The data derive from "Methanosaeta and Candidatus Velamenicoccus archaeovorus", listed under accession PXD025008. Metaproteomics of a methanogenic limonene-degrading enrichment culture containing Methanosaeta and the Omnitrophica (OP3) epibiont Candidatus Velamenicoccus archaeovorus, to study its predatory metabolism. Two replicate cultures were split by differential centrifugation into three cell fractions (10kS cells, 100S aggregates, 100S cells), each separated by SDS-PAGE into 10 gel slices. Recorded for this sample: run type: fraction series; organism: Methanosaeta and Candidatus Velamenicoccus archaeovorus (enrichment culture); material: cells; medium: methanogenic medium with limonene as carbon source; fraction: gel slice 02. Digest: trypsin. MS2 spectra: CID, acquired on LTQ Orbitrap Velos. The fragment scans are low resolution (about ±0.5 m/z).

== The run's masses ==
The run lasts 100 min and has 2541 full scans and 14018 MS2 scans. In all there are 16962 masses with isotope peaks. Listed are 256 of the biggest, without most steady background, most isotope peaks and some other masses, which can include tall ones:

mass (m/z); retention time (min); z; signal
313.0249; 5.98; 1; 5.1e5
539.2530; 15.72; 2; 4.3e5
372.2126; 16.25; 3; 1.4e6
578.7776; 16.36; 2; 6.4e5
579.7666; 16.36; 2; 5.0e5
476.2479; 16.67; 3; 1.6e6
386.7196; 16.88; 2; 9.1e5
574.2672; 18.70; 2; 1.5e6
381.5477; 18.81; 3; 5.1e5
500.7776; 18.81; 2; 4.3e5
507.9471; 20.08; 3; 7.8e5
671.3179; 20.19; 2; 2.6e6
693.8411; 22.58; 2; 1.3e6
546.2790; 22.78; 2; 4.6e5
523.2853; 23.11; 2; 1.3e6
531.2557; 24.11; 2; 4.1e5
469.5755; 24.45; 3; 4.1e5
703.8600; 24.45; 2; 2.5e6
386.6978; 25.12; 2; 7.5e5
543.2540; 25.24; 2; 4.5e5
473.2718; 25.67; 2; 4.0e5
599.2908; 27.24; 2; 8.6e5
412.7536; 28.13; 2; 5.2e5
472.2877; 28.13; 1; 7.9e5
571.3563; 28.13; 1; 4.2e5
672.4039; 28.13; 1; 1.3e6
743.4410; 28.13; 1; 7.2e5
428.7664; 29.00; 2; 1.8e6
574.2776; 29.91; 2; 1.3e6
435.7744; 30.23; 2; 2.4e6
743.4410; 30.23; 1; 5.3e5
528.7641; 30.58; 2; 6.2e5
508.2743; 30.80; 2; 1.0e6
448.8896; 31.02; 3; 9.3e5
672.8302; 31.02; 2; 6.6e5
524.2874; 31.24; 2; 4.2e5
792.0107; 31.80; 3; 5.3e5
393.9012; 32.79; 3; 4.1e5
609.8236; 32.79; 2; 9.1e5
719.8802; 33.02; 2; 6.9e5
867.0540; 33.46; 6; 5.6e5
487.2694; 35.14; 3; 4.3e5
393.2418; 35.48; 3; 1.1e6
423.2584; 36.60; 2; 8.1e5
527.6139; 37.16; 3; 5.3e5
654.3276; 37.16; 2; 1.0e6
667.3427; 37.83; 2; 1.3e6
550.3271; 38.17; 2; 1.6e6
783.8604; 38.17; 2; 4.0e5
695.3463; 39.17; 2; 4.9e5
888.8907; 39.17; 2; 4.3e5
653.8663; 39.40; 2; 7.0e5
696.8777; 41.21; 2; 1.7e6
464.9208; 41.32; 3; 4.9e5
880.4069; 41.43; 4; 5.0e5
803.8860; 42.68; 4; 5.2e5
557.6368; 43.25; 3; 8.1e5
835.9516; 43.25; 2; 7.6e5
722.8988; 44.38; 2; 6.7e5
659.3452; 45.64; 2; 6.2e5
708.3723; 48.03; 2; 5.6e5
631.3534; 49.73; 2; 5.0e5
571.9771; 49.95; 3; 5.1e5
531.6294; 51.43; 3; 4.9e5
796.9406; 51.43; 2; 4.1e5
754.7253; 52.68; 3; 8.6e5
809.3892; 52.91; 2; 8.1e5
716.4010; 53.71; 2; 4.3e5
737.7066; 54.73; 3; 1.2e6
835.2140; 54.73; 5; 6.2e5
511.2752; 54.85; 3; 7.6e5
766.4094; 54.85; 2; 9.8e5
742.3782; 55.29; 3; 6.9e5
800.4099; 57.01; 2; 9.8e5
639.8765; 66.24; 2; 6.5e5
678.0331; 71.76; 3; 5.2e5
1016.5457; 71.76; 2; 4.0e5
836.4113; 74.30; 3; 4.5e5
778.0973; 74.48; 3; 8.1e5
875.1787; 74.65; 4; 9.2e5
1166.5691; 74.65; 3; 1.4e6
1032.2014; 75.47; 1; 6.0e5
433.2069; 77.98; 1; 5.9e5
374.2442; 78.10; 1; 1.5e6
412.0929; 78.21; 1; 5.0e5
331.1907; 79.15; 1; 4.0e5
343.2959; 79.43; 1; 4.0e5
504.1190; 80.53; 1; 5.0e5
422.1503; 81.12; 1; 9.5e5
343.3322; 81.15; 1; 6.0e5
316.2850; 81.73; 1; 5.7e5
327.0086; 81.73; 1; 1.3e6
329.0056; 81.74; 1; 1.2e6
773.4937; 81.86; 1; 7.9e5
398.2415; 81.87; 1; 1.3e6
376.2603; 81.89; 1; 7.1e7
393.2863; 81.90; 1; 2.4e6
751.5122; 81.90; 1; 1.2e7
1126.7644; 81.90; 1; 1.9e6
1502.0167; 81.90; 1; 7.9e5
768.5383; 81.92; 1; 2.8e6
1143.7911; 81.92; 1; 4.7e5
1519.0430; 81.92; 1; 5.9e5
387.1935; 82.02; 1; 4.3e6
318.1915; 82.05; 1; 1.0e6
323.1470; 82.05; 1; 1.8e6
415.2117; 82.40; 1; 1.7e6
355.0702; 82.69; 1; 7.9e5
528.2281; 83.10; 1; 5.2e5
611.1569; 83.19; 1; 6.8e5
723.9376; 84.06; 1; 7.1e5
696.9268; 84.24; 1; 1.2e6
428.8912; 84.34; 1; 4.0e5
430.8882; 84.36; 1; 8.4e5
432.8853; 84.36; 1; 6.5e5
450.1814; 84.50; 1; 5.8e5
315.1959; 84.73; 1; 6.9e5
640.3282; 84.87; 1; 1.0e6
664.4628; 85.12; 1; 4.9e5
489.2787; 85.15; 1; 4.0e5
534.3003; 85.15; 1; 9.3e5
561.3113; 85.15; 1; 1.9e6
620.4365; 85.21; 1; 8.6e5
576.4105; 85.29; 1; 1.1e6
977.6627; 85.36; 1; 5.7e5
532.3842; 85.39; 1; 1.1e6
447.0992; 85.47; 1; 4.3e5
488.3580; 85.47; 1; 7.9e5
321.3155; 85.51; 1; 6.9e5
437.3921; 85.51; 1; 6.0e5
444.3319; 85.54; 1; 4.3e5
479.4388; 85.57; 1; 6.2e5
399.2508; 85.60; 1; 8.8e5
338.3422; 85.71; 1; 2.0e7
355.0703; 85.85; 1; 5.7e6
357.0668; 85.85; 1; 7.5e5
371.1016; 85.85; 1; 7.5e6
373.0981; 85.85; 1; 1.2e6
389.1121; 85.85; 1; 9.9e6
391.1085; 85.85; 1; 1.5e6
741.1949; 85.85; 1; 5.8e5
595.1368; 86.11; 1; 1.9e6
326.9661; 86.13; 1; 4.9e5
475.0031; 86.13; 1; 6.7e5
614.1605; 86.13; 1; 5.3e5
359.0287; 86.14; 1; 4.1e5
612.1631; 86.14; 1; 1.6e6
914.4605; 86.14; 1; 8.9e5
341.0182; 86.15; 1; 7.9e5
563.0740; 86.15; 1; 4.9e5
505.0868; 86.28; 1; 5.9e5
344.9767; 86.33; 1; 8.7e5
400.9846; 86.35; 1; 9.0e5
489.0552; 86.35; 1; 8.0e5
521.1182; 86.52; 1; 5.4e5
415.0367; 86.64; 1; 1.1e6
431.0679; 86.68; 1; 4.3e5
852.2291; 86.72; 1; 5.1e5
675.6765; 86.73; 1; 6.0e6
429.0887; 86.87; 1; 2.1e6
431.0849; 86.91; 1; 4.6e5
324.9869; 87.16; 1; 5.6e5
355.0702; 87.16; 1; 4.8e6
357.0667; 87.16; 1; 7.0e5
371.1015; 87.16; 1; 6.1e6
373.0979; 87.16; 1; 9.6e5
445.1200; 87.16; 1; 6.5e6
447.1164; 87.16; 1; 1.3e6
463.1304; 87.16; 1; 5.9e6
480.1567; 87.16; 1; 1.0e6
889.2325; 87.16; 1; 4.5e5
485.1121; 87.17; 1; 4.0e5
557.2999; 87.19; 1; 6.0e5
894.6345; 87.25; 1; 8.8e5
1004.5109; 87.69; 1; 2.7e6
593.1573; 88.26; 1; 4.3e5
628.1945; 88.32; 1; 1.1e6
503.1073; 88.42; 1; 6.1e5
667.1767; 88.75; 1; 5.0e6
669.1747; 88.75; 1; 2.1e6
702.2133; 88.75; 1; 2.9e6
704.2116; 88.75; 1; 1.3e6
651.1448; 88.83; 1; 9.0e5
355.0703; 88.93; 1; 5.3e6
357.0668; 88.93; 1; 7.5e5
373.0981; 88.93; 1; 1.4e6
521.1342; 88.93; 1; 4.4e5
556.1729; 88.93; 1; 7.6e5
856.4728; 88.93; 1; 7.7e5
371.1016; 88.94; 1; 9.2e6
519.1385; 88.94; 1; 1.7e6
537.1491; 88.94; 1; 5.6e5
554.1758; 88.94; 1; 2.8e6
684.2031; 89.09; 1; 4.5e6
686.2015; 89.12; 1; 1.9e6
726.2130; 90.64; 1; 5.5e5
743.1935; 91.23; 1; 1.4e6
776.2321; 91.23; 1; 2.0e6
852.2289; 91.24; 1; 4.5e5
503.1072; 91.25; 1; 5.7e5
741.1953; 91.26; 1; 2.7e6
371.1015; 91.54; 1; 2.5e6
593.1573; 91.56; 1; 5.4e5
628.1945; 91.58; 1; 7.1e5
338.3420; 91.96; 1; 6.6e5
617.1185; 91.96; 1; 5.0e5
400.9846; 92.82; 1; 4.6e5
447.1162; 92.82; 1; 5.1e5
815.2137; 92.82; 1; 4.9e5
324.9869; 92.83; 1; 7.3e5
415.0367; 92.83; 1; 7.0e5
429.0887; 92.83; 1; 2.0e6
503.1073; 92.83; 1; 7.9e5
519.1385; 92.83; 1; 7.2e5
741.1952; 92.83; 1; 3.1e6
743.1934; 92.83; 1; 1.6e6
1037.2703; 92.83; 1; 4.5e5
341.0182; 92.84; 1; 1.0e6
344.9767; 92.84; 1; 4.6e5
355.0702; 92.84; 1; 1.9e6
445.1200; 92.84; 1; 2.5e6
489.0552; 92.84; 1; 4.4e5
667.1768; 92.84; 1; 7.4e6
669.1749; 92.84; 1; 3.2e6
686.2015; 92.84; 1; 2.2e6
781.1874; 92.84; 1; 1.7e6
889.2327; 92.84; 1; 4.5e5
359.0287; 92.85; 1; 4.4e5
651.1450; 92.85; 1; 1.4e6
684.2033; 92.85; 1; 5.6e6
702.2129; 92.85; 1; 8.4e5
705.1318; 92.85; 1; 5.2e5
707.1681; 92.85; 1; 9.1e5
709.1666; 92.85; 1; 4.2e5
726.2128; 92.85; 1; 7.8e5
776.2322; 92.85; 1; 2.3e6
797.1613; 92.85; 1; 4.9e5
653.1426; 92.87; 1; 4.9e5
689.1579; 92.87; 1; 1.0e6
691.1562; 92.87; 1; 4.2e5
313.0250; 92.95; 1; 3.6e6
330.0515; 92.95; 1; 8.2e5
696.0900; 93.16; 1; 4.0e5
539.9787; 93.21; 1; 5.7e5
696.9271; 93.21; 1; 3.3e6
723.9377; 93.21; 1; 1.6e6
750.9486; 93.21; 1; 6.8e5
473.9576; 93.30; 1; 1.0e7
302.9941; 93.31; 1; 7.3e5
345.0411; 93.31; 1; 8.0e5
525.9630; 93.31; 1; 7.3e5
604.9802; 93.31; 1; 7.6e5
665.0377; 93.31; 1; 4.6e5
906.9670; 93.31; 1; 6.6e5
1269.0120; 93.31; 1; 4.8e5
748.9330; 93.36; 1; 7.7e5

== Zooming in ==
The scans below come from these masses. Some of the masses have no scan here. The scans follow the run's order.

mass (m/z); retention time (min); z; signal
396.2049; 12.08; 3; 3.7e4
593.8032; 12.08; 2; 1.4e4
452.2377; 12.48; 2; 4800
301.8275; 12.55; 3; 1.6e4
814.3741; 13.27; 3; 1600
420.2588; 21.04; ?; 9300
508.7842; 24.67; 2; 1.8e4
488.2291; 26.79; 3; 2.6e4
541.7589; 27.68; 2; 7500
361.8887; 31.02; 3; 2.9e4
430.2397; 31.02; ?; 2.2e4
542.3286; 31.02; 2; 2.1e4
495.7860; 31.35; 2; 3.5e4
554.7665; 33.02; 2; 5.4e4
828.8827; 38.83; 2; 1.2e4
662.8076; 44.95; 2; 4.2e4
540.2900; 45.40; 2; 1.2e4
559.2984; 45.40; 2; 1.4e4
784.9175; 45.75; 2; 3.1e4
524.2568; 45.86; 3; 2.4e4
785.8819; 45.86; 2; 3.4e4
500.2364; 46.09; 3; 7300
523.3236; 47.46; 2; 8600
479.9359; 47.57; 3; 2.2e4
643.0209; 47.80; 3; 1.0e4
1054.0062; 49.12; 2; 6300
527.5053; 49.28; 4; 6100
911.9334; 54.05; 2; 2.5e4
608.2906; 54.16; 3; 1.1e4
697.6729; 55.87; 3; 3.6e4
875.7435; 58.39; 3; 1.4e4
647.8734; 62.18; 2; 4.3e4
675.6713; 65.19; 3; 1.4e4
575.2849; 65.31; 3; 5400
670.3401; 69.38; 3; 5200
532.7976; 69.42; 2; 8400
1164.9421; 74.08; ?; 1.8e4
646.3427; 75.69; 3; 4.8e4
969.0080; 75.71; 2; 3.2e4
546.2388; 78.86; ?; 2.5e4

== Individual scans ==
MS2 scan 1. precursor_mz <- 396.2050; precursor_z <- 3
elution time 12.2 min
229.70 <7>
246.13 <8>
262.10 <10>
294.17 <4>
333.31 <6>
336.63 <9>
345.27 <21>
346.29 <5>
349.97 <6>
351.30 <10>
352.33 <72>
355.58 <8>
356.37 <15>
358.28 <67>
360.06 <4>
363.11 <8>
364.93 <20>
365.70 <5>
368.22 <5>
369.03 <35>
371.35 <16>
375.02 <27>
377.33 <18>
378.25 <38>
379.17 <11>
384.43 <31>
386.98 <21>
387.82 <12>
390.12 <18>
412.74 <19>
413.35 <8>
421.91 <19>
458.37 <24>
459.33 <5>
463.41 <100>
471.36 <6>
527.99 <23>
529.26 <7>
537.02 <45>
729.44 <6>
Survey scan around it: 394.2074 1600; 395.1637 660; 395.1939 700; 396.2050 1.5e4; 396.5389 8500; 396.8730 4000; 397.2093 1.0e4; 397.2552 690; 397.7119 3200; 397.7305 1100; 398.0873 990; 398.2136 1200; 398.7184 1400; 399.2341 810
Fragment ions:
246.13	y(2)
345.27	y(3)
458.37	y(4)
229.70	y(4)++
529.26	y(5)
369.03	y(7)++
463.41	y(9)++
537.02	y(10)++
358.28	y(10)+++
377.33	y(11)+++
262.10	b(3)
363.11	b(4)
294.17	b(6)++
729.44	b(8)
421.91	b(9)++
471.36	b(10)++
527.99	y(10)-H2O++
356.37	b(8)-H2O++
412.74	y(8)++ or b(9)-H2O++
459.33	y(4) 13C
Best match: GGM[+15.9949]TSHAALVAR
Probability correct: 99%
Competing matches: none

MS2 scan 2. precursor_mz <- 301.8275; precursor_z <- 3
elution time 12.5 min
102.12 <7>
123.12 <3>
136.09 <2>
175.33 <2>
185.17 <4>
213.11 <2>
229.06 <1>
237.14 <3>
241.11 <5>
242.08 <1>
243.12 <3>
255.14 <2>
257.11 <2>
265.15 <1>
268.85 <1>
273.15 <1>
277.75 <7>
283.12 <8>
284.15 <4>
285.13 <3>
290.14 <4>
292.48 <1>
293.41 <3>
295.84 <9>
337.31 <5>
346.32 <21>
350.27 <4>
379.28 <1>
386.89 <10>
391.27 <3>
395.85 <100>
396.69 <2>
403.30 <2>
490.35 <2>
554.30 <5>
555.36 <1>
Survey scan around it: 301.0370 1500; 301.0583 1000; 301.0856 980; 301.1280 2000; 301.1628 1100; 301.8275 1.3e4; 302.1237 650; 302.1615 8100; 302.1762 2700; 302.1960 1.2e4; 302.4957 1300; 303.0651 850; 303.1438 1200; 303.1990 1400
Fragment ions:
290.14	y(2)
554.30	y(4)
277.75	y(4)++
346.32	y(5)++
395.85	y(6)++
213.11	b(2)
350.27	b(3)
386.89	y(6)-H2O++
185.17	a(2)
295.84	p-H2O+++
555.36	y(4) 13C
Best match: IVHTYDR
Probability correct: 98%
Competing matches: none

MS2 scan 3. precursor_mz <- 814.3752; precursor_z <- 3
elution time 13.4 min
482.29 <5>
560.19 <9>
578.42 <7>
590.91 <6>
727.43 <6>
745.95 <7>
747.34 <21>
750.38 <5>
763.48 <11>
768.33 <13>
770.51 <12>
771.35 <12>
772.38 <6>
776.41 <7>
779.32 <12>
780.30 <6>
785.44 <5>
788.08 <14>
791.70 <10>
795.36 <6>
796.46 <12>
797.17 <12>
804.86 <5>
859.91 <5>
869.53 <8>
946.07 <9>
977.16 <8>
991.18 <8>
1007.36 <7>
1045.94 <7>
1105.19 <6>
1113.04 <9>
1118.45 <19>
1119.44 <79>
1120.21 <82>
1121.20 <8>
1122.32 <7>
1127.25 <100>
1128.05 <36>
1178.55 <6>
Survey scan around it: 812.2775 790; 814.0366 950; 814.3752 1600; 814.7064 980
Fragment ions: -
Best match: unassigned

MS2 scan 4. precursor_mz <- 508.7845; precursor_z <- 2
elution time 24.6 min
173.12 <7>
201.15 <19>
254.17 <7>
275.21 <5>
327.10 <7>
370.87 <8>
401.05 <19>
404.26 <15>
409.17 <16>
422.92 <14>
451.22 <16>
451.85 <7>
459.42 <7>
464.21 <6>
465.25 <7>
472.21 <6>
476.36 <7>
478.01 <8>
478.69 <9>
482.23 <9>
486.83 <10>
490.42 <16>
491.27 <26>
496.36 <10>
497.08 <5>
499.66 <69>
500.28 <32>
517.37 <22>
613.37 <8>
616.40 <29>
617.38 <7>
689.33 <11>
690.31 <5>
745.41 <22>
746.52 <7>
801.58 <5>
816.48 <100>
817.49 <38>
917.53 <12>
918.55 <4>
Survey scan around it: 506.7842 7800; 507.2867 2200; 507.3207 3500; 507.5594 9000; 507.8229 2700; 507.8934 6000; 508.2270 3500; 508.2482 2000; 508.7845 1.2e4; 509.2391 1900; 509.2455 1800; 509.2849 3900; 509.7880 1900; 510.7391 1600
Fragment ions:
275.21	y(3)
404.26	y(4)
517.37	y(5)
616.40	y(6)
745.41	y(7)
816.48	y(8)
917.53	y(9)
459.42	y(9)++
201.15	b(2)
613.37	b(6)
254.17	b(3)-H2O
482.23	b(5)-H2O
173.12	a(2)
472.21	a(5)
499.66	p-H2O++
617.38	y(6) 13C
746.52	y(7) 13C
817.49	y(8) 13C
918.55	y(9) 13C
Best match: VTAEVIEAGK
Probability correct: 99%
Competing matches: none

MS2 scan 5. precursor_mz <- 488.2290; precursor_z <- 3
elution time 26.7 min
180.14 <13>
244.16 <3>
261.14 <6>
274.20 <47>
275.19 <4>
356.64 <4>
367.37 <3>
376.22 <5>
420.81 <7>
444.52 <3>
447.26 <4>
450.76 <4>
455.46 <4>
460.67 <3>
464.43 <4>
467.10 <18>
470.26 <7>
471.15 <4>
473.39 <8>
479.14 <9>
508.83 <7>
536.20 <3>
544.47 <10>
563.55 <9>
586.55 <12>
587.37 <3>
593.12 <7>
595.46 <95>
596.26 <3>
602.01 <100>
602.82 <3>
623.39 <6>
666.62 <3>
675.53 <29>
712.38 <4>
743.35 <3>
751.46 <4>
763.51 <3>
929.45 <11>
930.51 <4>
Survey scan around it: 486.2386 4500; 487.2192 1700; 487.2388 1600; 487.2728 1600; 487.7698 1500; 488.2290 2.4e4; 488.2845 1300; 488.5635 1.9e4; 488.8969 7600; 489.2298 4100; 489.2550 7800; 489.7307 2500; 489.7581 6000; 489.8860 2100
Fragment ions:
274.20	y(2)
623.39	y(5)
751.46	y(6)
473.39	y(8)++
508.83	y(9)++
544.47	y(10)++
602.01	y(11)++
675.53	y(12)++
261.14	b(2)
447.26	b(4)
712.38	b(7)
356.64	b(7)++
420.81	b(8)++
595.46	b(11)++
586.55	b(11)-H2O++
Best match: LM[+15.9949]DAAGHQSFDVR
Probability correct: 99%
Competing matches: none

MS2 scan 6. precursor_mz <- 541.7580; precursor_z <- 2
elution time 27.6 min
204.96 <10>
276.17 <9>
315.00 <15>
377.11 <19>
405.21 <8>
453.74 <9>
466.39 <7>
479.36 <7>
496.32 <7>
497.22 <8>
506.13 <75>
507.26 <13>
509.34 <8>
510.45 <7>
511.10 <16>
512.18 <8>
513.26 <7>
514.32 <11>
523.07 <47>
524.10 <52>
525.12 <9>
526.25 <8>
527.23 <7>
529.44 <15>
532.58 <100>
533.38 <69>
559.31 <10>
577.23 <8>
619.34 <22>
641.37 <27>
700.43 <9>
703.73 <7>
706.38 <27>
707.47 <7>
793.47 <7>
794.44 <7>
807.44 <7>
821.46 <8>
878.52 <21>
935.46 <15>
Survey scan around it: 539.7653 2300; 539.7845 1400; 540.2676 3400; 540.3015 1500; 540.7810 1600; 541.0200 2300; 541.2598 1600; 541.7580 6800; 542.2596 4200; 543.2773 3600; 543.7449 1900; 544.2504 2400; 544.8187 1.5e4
Fragment ions:
276.17	y(2)
405.21	y(3)
506.13	y(4)
619.34	y(5)
706.38	y(6)
821.46	y(7)
878.52	y(8)
935.46	y(9)
204.96	b(2)
377.11	b(4)
577.23	b(6)
807.44	b(8)
559.31	b(6)-H2O
532.58	p-H2O++
507.26	y(4) 13C
707.47	y(6) 13C
Best match: FGGDSITETR
Probability correct: 99%
Competing matches: none

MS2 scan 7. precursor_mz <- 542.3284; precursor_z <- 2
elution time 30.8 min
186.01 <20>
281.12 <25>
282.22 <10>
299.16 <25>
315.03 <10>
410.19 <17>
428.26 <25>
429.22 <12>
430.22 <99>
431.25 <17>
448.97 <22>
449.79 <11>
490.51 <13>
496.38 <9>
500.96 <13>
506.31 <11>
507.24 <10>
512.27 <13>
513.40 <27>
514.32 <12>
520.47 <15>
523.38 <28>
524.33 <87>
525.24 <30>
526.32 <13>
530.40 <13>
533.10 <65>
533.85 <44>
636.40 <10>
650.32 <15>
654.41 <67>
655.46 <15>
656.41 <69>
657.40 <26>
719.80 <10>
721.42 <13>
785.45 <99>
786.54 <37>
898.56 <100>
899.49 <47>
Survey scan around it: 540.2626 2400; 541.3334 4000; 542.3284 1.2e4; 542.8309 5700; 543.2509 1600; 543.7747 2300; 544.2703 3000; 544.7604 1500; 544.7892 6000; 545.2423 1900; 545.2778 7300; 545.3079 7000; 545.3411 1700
Fragment ions:
430.22	y(4)
656.41	y(6)
785.45	y(7)
898.56	y(8)
186.01	b(2)
299.16	b(3)
428.26	b(4)
654.41	b(6)
281.12	b(3)-H2O
410.19	b(4)-H2O
523.38	b(5)-H2O
524.33	b(5)-NH3
636.40	b(6)-H2O
533.10	p-H2O++
431.25	y(4) 13C
525.24	b(5)-NH3 13C
655.46	b(6) 13C
657.40	y(6) 13C
786.54	y(7) 13C
899.49	y(8) 13C
Best match: GKIEILPTGR
Probability correct: 90%
Competing matches: none

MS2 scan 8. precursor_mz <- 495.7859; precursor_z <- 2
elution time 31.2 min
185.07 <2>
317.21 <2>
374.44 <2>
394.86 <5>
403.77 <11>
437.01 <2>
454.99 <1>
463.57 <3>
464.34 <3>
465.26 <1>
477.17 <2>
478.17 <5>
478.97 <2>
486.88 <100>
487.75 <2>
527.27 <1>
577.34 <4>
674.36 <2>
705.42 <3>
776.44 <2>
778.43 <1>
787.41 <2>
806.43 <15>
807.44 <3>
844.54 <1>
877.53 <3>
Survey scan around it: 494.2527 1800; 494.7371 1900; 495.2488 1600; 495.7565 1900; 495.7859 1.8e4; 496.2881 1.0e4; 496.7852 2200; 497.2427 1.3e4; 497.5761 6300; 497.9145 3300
Fragment ions:
317.21	y(3)
577.34	y(5)
705.42	y(6)
806.43	y(7)
403.77	y(7)++
877.53	y(8)
527.27	b(5)
674.36	b(6)
787.41	b(7)
844.54	b(8)
394.86	y(7)-H2O++
486.88	p-H2O++
807.44	y(7) 13C
Best match: IATQLM[+15.9949]LGK
Probability correct: 99%
Competing matches: none

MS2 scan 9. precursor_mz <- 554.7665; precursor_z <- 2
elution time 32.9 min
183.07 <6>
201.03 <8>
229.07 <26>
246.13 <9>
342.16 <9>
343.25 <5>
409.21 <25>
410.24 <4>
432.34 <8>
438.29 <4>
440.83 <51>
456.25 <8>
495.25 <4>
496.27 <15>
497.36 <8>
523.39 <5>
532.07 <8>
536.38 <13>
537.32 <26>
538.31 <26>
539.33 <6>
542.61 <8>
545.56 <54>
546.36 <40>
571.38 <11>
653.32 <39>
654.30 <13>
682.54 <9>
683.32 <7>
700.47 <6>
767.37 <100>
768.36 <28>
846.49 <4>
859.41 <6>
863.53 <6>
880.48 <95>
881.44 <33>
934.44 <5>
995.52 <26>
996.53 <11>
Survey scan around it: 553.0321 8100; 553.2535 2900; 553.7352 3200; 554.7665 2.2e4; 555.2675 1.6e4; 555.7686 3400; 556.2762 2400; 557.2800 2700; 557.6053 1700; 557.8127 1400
Fragment ions:
246.13	y(2)
409.21	y(3)
538.31	y(4)
653.32	y(5)
767.37	y(6)
880.48	y(7)
440.83	y(7)++
995.52	y(8)
229.07	b(2)
342.16	b(3)
456.25	b(4)
571.38	b(5)
700.47	b(6)
934.44	b(8)
438.29	b(4)-H2O
846.49	b(7)-NH3
201.03	a(2)
545.56	p-H2O++
410.24	y(3) 13C
539.33	y(4) 13C
654.30	y(5) 13C
768.36	y(6) 13C
881.44	y(7) 13C
996.53	y(8) 13C
Best match: IDINDEYAR
Probability correct: 99%
Competing matches: none

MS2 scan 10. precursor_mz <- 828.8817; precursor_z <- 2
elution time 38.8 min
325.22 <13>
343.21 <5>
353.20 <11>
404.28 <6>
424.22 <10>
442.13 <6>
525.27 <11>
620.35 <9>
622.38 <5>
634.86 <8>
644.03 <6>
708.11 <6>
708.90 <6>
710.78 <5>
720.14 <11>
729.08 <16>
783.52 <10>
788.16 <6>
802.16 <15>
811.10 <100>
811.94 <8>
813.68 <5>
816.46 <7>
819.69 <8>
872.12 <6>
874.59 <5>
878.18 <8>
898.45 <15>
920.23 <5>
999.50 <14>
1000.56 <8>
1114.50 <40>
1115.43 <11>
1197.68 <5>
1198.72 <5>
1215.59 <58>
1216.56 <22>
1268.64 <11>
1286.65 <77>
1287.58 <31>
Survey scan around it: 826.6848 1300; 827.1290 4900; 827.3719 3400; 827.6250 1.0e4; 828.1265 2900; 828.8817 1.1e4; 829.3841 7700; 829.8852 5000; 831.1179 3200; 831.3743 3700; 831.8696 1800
Fragment ions:
404.28	y(4)
620.35	y(6)
783.52	y(7)
898.45	y(8)
999.50	y(9)
1114.50	y(10)
1215.59	y(11)
1286.65	y(12)
644.03	y(12)++
729.08	y(14)++
442.13	b(5)
874.59	b(9)
1197.68	y(11)-H2O
1268.64	y(12)-H2O
634.86	y(12)-H2O++
353.20	b(4)-H2O
424.22	b(5)-H2O
525.27	b(6)-H2O
343.21	a(4)
819.69	p-H2O++
1000.56	y(9) 13C
1115.43	y(10) 13C
1216.56	y(11) 13C
1287.58	y(12) 13C
Best match: EAGIATDTDYTDGSLK
Probability correct: 99%
Competing matches: none

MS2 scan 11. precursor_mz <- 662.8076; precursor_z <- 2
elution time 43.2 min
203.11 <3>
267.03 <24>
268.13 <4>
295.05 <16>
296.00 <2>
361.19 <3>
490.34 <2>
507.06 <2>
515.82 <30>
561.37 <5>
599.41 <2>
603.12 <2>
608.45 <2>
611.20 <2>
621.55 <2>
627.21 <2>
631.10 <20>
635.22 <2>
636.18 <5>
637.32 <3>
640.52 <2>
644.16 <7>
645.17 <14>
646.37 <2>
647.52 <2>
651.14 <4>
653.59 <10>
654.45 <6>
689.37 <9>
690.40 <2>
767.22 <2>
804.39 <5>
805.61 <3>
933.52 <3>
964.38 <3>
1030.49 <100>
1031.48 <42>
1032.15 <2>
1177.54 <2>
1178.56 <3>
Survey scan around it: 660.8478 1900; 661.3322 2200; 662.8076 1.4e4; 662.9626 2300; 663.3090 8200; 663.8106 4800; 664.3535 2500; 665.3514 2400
Fragment ions:
361.19	y(3)
490.34	y(4)
561.37	y(5)
689.37	y(6)
804.39	y(7)
933.52	y(8)
1030.49	y(9)
515.82	y(9)++
1177.54	y(10)
295.05	b(2)
636.18	b(5)
964.38	b(8)
1178.56	b(10)
267.03	a(2)
653.59	p-H2O++
690.40	y(6) 13C
1031.48	y(9) 13C
Best match: M[+15.9949]FPEDQAETLK
Probability correct: 99%
Competing matches: none

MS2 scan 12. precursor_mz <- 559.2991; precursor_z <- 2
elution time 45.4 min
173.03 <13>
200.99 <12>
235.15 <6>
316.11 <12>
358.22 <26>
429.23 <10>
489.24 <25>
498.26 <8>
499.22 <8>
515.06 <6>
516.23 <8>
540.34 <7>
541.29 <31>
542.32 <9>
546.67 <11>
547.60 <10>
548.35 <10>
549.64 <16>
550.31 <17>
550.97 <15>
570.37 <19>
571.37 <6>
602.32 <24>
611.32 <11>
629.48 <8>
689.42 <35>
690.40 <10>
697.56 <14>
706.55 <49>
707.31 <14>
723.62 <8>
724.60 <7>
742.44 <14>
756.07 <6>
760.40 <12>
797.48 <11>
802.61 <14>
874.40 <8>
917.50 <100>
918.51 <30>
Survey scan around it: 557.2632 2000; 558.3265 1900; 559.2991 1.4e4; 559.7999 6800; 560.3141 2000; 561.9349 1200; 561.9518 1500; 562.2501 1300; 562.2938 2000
Fragment ions:
358.22	y(3)
489.24	y(4)
602.32	y(5)
689.42	y(6)
917.50	y(8)
200.99	b(2)
316.11	b(3)
429.23	b(4)
516.23	b(5)
629.48	b(6)
760.40	b(7)
874.40	b(8)
498.26	b(5)-H2O
499.22	b(5)-NH3
611.32	b(6)-H2O
742.44	b(7)-H2O
173.03	a(2)
550.31	p-H2O++
690.40	y(6) 13C
918.51	y(8) 13C
Best match: TVDLSLMNPK
Probability correct: 99%
Competing matches: none

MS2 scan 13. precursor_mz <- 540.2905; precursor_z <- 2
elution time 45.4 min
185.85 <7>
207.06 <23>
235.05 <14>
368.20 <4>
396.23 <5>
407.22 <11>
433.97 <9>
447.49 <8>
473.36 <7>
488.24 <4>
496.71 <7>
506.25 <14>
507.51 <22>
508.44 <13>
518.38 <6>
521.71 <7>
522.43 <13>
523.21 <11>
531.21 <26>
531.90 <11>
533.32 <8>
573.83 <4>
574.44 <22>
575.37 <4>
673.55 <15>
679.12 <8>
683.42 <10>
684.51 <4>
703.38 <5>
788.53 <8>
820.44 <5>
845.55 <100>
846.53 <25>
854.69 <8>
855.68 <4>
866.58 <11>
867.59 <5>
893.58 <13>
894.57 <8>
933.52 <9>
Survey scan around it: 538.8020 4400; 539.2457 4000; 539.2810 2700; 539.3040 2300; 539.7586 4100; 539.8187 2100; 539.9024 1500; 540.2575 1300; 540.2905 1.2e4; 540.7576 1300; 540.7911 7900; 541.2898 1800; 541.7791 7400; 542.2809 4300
Fragment ions:
473.36	y(4)
574.44	y(5)
673.55	y(6)
788.53	y(7)
845.55	y(8)
235.05	b(2)
407.22	b(4)
506.25	b(5)
820.44	b(8)
933.52	b(9)
488.24	b(5)-H2O
703.38	b(7)-H2O
207.06	a(2)
531.21	p-H2O++
575.37	y(5) 13C
846.53	y(8) 13C
Best match: SFGDVTNVIK
Probability correct: 99%
Competing matches: none

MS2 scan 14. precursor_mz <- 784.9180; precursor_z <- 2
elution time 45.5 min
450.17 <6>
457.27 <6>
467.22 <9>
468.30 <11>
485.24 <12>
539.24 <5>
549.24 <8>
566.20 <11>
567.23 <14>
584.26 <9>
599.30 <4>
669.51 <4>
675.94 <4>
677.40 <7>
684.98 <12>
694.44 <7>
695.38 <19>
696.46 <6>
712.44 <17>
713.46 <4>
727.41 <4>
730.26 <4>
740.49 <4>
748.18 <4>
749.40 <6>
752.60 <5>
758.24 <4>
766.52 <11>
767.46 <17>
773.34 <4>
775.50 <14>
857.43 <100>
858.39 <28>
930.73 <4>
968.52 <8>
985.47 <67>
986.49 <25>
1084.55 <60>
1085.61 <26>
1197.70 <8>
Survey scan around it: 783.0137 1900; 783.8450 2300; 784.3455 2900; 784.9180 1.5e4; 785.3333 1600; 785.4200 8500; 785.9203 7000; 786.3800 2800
Fragment ions:
857.43	y(7)
985.47	y(8)
1084.55	y(9)
1197.70	y(10)
599.30	y(10)++
684.98	y(12)++
485.24	b(5)
584.26	b(6)
712.44	b(7)
968.52	y(8)-NH3
675.94	y(12)-H2O++
467.22	b(5)-H2O
468.30	b(5)-NH3
566.20	b(6)-H2O
567.23	b(6)-NH3
694.44	b(7)-H2O
695.38	b(7)-NH3
457.27	a(5)
696.46	b(7)-NH3 13C
713.46	b(7) 13C
858.39	y(7) 13C
986.49	y(8) 13C
1085.61	y(9) 13C
Best match: SIGNIVQPEEVVER
Probability correct: 90%
Competing matches: none

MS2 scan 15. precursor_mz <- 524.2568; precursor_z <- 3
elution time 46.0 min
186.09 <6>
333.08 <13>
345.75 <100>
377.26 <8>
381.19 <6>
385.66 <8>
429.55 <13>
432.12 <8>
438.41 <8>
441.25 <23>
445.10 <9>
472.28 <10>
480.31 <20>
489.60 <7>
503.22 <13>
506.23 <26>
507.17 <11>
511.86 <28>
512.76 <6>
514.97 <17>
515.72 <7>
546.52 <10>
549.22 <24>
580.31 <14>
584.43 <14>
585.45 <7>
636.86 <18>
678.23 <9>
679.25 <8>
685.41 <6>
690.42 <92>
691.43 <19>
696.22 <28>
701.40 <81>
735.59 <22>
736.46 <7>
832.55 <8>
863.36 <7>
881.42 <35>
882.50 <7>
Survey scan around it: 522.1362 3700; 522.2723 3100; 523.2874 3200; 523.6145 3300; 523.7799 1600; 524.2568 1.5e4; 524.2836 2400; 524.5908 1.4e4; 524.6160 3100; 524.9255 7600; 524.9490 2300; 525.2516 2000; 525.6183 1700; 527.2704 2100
Fragment ions:
381.19	y(3)
480.31	y(4)
690.42	y(6)
345.75	y(6)++
438.41	y(8)++
511.86	y(9)++
549.22	b(5)
696.22	b(6)
377.26	b(7)++
881.42	b(8)
441.25	b(8)++
489.60	b(9)++
546.52	b(10)++
678.23	b(6)-H2O
863.36	b(8)-H2O
691.43	y(6) 13C
882.50	b(8) 13C
Best match: FDQSAFGQPIVSM[+15.9949]K
Probability correct: 90%
Competing matches: none

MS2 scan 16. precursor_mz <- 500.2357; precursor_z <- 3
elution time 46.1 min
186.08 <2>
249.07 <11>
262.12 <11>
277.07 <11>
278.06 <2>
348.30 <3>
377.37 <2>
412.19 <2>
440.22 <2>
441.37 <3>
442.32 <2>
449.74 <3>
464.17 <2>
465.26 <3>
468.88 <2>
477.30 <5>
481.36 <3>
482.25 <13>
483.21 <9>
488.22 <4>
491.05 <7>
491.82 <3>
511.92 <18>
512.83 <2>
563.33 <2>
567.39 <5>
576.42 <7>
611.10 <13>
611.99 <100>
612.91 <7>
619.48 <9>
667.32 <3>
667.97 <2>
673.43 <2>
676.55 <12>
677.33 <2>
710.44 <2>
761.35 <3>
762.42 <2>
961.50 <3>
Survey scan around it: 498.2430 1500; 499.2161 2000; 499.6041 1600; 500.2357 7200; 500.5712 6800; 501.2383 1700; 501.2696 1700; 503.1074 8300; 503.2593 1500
Fragment ions:
262.12	y(2)
377.37	y(3)
563.33	y(4)
710.44	y(5)
511.92	y(8)++
576.42	y(9)++
611.99	y(10)++
676.55	y(11)++
277.07	b(2)
348.30	b(3)
477.30	b(4)
619.48	b(10)++
567.39	y(9)-H2O++
667.32	y(11)-H2O++
249.07	a(2)
Best match: FEAEPSKFWDSR
Probability correct: 99%
Competing matches: none

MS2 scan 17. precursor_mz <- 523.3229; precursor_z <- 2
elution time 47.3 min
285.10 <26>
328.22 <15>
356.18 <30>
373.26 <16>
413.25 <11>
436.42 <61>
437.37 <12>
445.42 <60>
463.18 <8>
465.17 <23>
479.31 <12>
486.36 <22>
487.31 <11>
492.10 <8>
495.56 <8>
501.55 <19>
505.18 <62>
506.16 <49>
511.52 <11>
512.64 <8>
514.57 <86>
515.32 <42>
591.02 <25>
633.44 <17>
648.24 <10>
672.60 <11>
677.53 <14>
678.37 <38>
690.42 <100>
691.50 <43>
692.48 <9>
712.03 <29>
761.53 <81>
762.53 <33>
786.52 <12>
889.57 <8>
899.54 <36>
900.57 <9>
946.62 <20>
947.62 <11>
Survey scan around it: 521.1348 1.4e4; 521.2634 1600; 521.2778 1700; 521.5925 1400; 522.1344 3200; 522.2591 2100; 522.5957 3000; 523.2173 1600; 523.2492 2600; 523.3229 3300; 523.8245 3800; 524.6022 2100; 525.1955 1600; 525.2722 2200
Fragment ions:
373.26	y(3)
486.36	y(4)
633.44	y(5)
690.42	y(6)
761.53	y(7)
889.57	y(8)
445.42	y(8)++
946.62	y(9)
285.10	b(3)
356.18	b(4)
413.25	b(5)
786.52	b(8)
899.54	b(9)
328.22	a(4)
514.57	p-H2O++
691.50	y(6) 13C
762.53	y(7) 13C
900.57	b(9) 13C
947.62	y(9) 13C
Best match: VGQAGFILIK
Probability correct: 99%
Competing matches: none

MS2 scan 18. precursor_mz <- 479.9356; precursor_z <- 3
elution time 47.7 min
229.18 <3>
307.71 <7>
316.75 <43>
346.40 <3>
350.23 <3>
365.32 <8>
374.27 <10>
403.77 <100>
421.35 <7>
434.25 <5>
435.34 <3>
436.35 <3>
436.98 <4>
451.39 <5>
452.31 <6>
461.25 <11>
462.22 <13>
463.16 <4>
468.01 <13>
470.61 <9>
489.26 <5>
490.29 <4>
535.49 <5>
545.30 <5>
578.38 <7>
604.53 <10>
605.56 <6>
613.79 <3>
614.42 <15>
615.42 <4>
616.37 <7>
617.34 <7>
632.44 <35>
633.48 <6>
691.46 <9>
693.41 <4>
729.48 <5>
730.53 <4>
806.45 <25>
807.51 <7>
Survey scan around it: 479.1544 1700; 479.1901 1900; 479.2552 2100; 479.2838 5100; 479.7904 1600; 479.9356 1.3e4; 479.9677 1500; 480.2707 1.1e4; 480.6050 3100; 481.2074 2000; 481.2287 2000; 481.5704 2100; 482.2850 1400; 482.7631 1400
Fragment ions:
434.25	y(4)
535.49	y(5)
632.44	y(6)
316.75	y(6)++
374.27	y(7)++
350.23	b(3)
578.38	b(5)
691.46	b(6)
346.40	b(6)++
806.45	b(7)
403.77	b(7)++
452.31	b(8)++
614.42	y(6)-H2O
604.53	y(11)-H2O++
633.48	y(6) 13C
807.51	b(7) 13C
Best match: IVHIDIDPTSISK
Probability correct: 99%
Competing matches: none

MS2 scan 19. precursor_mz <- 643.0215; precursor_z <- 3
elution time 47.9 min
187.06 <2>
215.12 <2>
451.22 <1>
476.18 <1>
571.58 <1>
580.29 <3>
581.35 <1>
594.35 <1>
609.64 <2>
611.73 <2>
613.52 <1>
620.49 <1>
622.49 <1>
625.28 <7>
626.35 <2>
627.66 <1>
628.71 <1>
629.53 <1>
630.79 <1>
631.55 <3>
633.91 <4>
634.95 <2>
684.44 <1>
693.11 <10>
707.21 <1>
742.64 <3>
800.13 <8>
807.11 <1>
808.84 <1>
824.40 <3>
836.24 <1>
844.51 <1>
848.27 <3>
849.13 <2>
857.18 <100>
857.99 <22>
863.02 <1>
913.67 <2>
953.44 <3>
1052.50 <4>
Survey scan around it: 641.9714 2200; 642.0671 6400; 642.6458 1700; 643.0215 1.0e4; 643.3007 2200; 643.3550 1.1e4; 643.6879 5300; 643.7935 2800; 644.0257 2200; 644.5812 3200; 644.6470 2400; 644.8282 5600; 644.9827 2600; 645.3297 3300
Fragment ions:
693.11	y(13)++
742.64	y(14)++
857.18	y(16)++
215.12	b(2)
Best match: TLNDVQEIVNVTGTKPAK
Probability correct: 90%
Competing matches: none

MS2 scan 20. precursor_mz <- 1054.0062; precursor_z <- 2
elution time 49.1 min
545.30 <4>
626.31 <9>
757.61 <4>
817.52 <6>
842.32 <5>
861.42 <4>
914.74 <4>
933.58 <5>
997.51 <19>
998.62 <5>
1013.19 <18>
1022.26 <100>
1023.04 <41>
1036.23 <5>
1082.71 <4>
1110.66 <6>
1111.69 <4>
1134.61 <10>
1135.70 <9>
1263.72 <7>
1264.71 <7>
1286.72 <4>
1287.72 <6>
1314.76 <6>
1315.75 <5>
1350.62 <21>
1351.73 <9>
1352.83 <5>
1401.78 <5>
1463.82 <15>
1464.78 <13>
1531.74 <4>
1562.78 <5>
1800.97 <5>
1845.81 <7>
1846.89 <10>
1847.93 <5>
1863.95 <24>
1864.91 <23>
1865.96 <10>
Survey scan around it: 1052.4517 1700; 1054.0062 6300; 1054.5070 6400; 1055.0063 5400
Fragment ions:
997.51	y(9)
1134.61	y(10)
1263.72	y(11)
1350.62	y(12)
1463.82	y(13)
1562.78	y(14)
817.52	y(15)++
545.30	b(6)
757.61	b(8)
1110.66	b(11)
1314.76	b(13)
1401.78	b(14)
1863.95	b(18)
626.31	b(7)-H2O
1845.81	b(18)-H2O
1846.89	b(18)-NH3
1082.71	a(11)
1286.72	a(13)
998.62	y(9) 13C
1111.69	b(11) 13C
1264.71	y(11) 13C
1315.75	b(13) 13C
1351.73	y(12) 13C
1464.78	y(13) 13C
1847.93	b(18)-NH3 13C
1864.91	b(18) 13C
Best match: ASEVSAVLSEHGFSEM[+15.9949]SVPK
Probability correct: 99%
Competing matches: none

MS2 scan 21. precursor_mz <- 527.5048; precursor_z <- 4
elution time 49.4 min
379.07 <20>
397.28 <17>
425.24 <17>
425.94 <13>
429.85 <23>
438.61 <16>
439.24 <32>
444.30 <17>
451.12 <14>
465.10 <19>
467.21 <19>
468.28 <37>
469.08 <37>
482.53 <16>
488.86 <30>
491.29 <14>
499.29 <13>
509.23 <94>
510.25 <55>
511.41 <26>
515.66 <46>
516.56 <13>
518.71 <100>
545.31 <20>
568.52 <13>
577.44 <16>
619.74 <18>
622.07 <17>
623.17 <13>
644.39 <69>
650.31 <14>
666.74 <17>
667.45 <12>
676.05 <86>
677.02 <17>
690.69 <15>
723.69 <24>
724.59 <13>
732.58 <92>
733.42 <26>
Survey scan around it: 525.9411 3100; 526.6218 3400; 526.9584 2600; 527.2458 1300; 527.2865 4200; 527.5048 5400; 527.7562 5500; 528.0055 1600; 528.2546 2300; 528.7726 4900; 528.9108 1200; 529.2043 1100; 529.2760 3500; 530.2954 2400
Fragment ions:
577.44	y(5)
676.05	y(12)++
732.58	y(13)++
488.86	y(13)+++
545.31	b(6)
644.39	b(7)
Best match: ASEVSAVLSEHGFSEM[+15.9949]SVPK
Probability correct: 90%
Competing matches: none

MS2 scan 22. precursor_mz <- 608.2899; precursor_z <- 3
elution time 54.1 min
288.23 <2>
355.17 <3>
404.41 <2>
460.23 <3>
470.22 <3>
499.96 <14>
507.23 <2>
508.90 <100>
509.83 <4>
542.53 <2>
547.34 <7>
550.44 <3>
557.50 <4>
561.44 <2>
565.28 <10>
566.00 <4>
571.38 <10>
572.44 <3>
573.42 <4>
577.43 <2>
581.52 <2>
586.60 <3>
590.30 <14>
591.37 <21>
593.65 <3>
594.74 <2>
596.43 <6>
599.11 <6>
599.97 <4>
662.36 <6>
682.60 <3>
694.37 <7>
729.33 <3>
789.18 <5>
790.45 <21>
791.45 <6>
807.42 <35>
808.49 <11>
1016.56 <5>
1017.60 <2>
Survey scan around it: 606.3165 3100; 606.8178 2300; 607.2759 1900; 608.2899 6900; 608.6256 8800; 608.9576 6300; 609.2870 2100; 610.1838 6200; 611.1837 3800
Fragment ions:
288.23	y(2)
662.36	y(6)
790.45	y(7)
508.90	y(9)++
565.28	y(10)++
694.37	b(6)
807.42	b(7)
581.52	b(10)++
499.96	y(9)-H2O++
791.45	y(7) 13C
808.49	b(7) 13C
Best match: FVGNEFIPEQDSGDLR
Probability correct: 99%
Competing matches: none

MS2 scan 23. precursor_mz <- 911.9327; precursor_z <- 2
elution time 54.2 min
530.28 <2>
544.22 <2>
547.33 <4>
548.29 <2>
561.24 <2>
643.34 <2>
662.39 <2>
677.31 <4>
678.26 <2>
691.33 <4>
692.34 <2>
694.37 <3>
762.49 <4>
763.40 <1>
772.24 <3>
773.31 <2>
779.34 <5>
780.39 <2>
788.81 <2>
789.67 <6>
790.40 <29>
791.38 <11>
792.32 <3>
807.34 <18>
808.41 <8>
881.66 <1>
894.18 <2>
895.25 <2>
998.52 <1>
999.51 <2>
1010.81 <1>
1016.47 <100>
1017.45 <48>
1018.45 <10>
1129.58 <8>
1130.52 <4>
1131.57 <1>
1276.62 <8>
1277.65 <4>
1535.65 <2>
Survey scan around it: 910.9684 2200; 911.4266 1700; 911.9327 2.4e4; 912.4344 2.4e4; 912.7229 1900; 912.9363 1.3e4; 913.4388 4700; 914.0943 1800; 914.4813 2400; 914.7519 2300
Same neutral mass as scan 22, in a different charge state and at about the same time. The peaks in common include scan 22's b(6), b(7) and y(6).
Fragment ions:
662.39	y(6)
1016.47	y(9)
1129.58	y(10)
694.37	b(6)
807.34	b(7)
1535.65	b(14)
772.24	y(7)-H2O
998.52	y(9)-H2O
677.31	b(6)-NH3
779.34	a(7)
790.40	y(7) or b(7)-NH3
678.26	b(6)-NH3 13C
808.41	b(7) 13C
1017.45	y(9) 13C
1130.52	y(10) 13C
Best match: FVGNEFIPEQDSGDLR
Probability correct: 99%
Competing matches: none

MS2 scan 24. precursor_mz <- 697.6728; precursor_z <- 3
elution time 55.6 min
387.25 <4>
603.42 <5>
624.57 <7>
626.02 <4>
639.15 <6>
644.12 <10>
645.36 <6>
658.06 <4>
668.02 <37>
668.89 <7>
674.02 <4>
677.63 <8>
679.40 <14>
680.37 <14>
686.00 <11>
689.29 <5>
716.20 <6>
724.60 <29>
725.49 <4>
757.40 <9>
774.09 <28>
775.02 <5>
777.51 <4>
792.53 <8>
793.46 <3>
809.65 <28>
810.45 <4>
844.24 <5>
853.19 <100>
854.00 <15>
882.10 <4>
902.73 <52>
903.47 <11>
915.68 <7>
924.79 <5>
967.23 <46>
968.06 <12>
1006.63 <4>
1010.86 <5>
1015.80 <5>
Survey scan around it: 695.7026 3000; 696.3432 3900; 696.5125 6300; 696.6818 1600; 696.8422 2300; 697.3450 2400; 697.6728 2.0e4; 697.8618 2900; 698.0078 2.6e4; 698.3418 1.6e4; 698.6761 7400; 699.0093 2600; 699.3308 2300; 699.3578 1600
Relative to scan 21, the neutral mass is about 15.99 Da lighter. Shared peaks include that scan's b(7). Moved by the same mass, divided by the ion's charge: scan 21's y(12)++ to 668.02, y(13)++ to 724.60.
Fragment ions:
668.02	y(12)++
724.60	y(13)++
774.09	y(14)++
809.65	y(15)++
853.19	y(16)++
902.73	y(17)++
967.23	y(18)++
644.12	b(7)
757.40	b(8)
844.24	b(9)
Best match: ASEVSAVLSEHGFSEMSVPK
Probability correct: 99%
Competing matches: none

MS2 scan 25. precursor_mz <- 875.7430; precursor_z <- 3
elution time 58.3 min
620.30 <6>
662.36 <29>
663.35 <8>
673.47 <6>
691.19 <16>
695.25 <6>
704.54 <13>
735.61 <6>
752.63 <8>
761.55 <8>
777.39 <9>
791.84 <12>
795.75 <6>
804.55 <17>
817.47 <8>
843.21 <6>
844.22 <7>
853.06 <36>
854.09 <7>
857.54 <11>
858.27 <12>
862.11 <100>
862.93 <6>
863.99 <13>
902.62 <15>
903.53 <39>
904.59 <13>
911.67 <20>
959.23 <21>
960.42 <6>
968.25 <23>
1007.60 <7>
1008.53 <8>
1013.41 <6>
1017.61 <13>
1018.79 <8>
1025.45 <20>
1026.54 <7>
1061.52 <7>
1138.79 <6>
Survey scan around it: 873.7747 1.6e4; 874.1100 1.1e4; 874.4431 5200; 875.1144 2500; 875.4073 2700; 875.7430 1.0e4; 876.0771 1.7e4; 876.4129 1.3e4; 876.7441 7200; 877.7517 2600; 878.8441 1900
Fragment ions:
662.36	y(6)
777.39	y(7)
1025.45	y(9)
620.30	y(11)++
704.54	y(13)++
761.55	y(14)++
862.11	y(16)++
911.67	y(17)++
968.25	y(18)++
1138.79	y(21)++
804.55	b(7)
903.53	b(8)
1017.61	b(9)
853.06	y(16)-H2O++
902.62	y(17)-H2O++
673.47	b(6)-H2O
735.61	b(14)-H2O++
1008.53	y(19)-H2O++ or y(9)-NH3
663.35	y(6) 13C
904.59	b(8) 13C
1018.79	b(9) 13C
1026.54	y(9) 13C
Best match: EGYEIVLVNSNPATIM[+15.9949]TDPGM[+15.9949]ADR
Probability correct: 90%
Competing matches: none

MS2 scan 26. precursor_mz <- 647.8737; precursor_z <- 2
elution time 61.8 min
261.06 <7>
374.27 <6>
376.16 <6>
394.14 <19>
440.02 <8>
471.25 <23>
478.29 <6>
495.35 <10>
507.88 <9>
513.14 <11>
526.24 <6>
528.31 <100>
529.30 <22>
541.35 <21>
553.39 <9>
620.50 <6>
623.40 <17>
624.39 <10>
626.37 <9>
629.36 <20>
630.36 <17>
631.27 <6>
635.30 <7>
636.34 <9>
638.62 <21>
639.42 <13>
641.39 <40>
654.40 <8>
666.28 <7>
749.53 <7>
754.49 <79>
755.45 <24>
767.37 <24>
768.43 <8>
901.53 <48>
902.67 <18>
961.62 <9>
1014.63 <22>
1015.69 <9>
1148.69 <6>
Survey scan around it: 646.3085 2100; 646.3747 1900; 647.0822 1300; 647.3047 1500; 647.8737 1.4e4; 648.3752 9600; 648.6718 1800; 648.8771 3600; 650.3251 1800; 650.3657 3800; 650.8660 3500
Fragment ions: -
Best match: no reliable match

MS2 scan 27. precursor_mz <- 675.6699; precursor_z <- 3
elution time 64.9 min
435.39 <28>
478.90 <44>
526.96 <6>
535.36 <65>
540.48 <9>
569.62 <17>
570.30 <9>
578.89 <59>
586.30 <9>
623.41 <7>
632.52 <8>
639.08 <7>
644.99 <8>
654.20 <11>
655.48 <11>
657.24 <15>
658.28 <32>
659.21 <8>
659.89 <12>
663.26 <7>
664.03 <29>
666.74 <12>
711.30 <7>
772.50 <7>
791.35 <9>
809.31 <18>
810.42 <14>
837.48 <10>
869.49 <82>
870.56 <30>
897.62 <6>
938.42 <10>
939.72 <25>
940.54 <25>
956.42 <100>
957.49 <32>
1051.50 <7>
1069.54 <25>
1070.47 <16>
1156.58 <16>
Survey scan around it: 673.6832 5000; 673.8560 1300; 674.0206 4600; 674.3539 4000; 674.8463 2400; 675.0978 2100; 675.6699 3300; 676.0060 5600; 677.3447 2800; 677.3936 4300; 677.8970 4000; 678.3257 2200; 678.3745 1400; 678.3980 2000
Fragment ions:
586.30	y(5)
772.50	y(7)
869.49	y(8)
435.39	y(8)++
939.72	y(18)++
809.31	b(8)
1156.58	b(11)
578.89	b(11)++
791.35	b(8)-H2O
938.42	b(9)-H2O
711.30	b(14)-H2O++
478.90	y(9)++ or b(9)++
535.36	b(10)++ or y(10)++
956.42	b(9) or y(9)
1069.54	b(10) or y(10)
870.56	y(8) 13C
Best match: M[+15.9949]TGVADFAFISPVSPQDVK
Probability correct: 90%
Competing matches: none

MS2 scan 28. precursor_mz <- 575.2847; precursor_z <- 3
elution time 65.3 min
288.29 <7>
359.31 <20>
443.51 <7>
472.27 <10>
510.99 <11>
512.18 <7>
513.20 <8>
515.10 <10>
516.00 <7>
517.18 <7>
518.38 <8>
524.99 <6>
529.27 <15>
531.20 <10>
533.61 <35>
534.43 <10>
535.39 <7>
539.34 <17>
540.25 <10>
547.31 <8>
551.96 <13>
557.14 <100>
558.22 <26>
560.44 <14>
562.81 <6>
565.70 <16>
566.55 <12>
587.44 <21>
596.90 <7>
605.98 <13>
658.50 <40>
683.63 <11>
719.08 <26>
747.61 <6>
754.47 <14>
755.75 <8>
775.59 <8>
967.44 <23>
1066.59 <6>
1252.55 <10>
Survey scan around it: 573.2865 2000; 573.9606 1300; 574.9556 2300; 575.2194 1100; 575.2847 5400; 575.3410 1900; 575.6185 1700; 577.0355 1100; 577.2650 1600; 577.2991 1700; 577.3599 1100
Fragment ions:
288.29	y(2)
359.31	y(3)
472.27	y(4)
587.44	y(5)
658.50	y(6)
747.61	y(13)++
967.44	b(8)
1066.59	b(9)
533.61	b(9)++
1252.55	b(11)
683.63	b(12)++
719.08	b(13)++
775.59	b(14)++
524.99	b(9)-H2O++
560.44	b(10)-H2O++ or b(5)
Best match: TETIDYDEVADLALR
Probability correct: 99%
Competing matches: none

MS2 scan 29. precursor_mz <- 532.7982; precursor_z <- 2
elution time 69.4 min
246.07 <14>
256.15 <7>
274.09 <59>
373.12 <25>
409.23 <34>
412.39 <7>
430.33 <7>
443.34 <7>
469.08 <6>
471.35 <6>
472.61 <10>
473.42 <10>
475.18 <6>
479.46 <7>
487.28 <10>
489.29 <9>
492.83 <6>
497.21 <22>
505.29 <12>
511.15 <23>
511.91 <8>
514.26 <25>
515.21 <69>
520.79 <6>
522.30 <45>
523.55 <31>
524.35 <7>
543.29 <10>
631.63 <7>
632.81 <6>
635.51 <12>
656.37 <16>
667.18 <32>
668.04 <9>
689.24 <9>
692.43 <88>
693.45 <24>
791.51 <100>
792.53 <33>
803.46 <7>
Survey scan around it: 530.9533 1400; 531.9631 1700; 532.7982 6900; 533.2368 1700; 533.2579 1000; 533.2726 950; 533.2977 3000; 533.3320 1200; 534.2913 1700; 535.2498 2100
Fragment ions:
409.23	y(3)
522.30	y(4)
635.51	y(5)
692.43	y(6)
791.51	y(7)
489.29	y(8)++
274.09	b(2)
373.12	b(3)
430.33	b(4)
543.29	b(5)
656.37	b(6)
803.46	b(7)
505.29	y(4)-NH3
256.15	b(2)-H2O
246.07	a(2)
693.45	y(6) 13C
792.53	y(7) 13C
Best match: SWVGLIFSR
Probability correct: 99%
Competing matches: none

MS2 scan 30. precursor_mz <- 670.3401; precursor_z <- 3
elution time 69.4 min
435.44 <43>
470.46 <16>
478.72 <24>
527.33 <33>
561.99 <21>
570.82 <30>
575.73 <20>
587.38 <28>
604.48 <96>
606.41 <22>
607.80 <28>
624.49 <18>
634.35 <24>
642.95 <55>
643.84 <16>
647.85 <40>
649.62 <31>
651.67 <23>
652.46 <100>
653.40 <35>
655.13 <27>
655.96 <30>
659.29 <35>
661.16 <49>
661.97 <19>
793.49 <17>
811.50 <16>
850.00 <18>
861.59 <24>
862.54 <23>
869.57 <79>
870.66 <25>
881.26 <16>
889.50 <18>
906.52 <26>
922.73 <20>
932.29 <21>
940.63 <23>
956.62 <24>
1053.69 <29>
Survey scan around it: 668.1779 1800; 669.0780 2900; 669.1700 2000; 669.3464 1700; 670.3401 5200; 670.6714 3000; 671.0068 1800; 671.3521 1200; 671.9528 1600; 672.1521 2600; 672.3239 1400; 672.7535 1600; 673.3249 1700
Relative to scan 27, the neutral mass is about 15.99 Da lighter. Shared peaks include scan 27's y(8) and y(8)++. Shifted by that mass, divided by the ion's charge: that scan's b(8) to 793.49, b(11)++ to 570.82.
Fragment ions:
869.57	y(8)
435.44	y(8)++
956.62	y(9)
793.49	b(8)
940.63	b(9)
1053.69	b(10)
527.33	b(10)++
570.82	b(11)++
932.29	b(18)++
561.99	b(11)-H2O++
870.66	y(8) 13C
Best match: MTGVADFAFISPVSPQDVK
Probability correct: 90%
Competing matches: none

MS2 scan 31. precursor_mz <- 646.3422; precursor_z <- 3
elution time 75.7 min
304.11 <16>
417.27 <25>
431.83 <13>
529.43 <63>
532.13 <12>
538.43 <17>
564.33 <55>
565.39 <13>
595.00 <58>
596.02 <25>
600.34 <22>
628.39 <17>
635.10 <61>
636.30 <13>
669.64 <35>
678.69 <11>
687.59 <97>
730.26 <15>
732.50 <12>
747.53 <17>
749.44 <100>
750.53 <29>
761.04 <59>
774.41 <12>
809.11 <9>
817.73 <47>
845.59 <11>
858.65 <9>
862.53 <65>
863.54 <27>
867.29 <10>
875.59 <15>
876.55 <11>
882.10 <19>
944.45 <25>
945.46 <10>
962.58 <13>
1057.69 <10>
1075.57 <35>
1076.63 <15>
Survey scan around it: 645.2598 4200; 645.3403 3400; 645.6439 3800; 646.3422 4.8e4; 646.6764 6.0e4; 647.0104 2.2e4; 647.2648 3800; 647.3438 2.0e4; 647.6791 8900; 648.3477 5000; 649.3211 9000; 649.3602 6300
Fragment ions:
304.11	y(2)
417.27	y(3)
564.33	y(4)
749.44	y(6)
862.53	y(7)
431.83	y(7)++
532.13	y(9)++
669.64	y(12)++
600.34	b(6)
747.53	b(7)
875.59	b(9)
962.58	b(10)
1075.57	b(11)
538.43	b(11)++
595.00	b(12)++
687.59	b(14)++
761.04	b(15)++
817.73	b(16)++
882.10	b(17)++
732.50	y(6)-NH3
944.45	b(10)-H2O
529.43	b(11)-H2O++
565.39	y(4) 13C
750.53	y(6) 13C
863.54	y(7) 13C
945.46	b(10)-H2O 13C
1076.63	b(11) 13C
Best match: VSDANLFGASLINAFLER
Probability correct: 99%
Competing matches: none

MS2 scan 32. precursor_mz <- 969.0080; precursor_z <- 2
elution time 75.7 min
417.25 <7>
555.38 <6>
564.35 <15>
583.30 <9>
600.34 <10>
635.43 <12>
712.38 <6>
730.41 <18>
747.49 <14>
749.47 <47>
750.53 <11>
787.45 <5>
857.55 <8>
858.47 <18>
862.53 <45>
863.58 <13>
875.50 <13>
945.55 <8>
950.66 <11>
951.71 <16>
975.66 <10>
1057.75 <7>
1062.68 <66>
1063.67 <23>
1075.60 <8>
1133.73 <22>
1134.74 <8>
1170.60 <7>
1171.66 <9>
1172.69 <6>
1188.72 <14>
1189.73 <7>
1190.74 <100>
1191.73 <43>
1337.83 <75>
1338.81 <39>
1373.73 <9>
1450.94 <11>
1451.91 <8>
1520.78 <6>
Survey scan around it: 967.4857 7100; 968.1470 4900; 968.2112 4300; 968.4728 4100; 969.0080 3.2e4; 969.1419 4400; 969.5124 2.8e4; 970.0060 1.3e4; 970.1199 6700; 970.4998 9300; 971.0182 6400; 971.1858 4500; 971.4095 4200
Same neutral mass as scan 31, at another charge and at about the same time. Recurring here: that scan's b(6), b(7), b(9), b(11), y(3), y(4), y(6) and y(7).
Fragment ions:
417.25	y(3)
564.35	y(4)
635.43	y(5)
749.47	y(6)
862.53	y(7)
975.66	y(8)
1062.68	y(9)
1133.73	y(10)
1190.74	y(11)
1337.83	y(12)
1450.94	y(13)
600.34	b(6)
747.49	b(7)
875.50	b(9)
1075.60	b(11)
1188.72	b(12)
1373.73	b(14)
1520.78	b(15)
583.30	b(6)-NH3
730.41	b(7)-NH3
787.45	b(8)-NH3
857.55	b(9)-H2O
858.47	b(9)-NH3
945.55	b(10)-NH3
1057.75	b(11)-H2O
1170.60	b(12)-H2O
1171.66	b(12)-NH3
750.53	y(6) 13C
863.58	y(7) 13C
1063.67	y(9) 13C
1134.74	y(10) 13C
1189.73	b(12) 13C
1191.73	y(11) 13C
1338.81	y(12) 13C
1451.91	y(13) 13C
Best match: VSDANLFGASLINAFLER
Probability correct: 99%
Competing matches: none

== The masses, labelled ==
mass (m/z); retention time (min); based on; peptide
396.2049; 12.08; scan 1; GGM[+15.9949]TSHAALVAR
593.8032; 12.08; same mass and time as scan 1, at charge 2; GGM[+15.9949]TSHAALVAR
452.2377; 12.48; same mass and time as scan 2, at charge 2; IVHTYDR
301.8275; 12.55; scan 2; IVHTYDR
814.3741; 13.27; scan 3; unknown
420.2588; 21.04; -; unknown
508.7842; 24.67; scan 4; VTAEVIEAGK
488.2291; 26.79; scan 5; LM[+15.9949]DAAGHQSFDVR
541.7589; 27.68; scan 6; FGGDSITETR
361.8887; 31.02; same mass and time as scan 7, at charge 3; GKIEILPTGR
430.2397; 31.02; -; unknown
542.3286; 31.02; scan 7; GKIEILPTGR
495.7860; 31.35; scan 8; IATQLM[+15.9949]LGK
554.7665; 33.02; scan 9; IDINDEYAR
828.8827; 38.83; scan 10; EAGIATDTDYTDGSLK
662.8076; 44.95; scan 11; M[+15.9949]FPEDQAETLK
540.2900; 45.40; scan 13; SFGDVTNVIK
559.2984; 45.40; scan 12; TVDLSLMNPK
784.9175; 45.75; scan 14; SIGNIVQPEEVVER
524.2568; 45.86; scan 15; FDQSAFGQPIVSM[+15.9949]K
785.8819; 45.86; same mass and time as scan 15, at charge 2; FDQSAFGQPIVSM[+15.9949]K
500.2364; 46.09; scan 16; FEAEPSKFWDSR
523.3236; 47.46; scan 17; VGQAGFILIK
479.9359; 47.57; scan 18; IVHIDIDPTSISK
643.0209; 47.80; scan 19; TLNDVQEIVNVTGTKPAK
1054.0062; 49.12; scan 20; ASEVSAVLSEHGFSEM[+15.9949]SVPK
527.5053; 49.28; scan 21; ASEVSAVLSEHGFSEM[+15.9949]SVPK
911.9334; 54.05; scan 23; FVGNEFIPEQDSGDLR
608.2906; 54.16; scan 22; FVGNEFIPEQDSGDLR
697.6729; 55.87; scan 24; ASEVSAVLSEHGFSEMSVPK
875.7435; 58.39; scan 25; EGYEIVLVNSNPATIM[+15.9949]TDPGM[+15.9949]ADR
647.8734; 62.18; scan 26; unknown
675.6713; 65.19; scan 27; M[+15.9949]TGVADFAFISPVSPQDVK
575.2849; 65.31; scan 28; TETIDYDEVADLALR
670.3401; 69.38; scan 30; MTGVADFAFISPVSPQDVK
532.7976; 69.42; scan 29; SWVGLIFSR
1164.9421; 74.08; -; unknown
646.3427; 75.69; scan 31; VSDANLFGASLINAFLER
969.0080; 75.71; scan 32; VSDANLFGASLINAFLER
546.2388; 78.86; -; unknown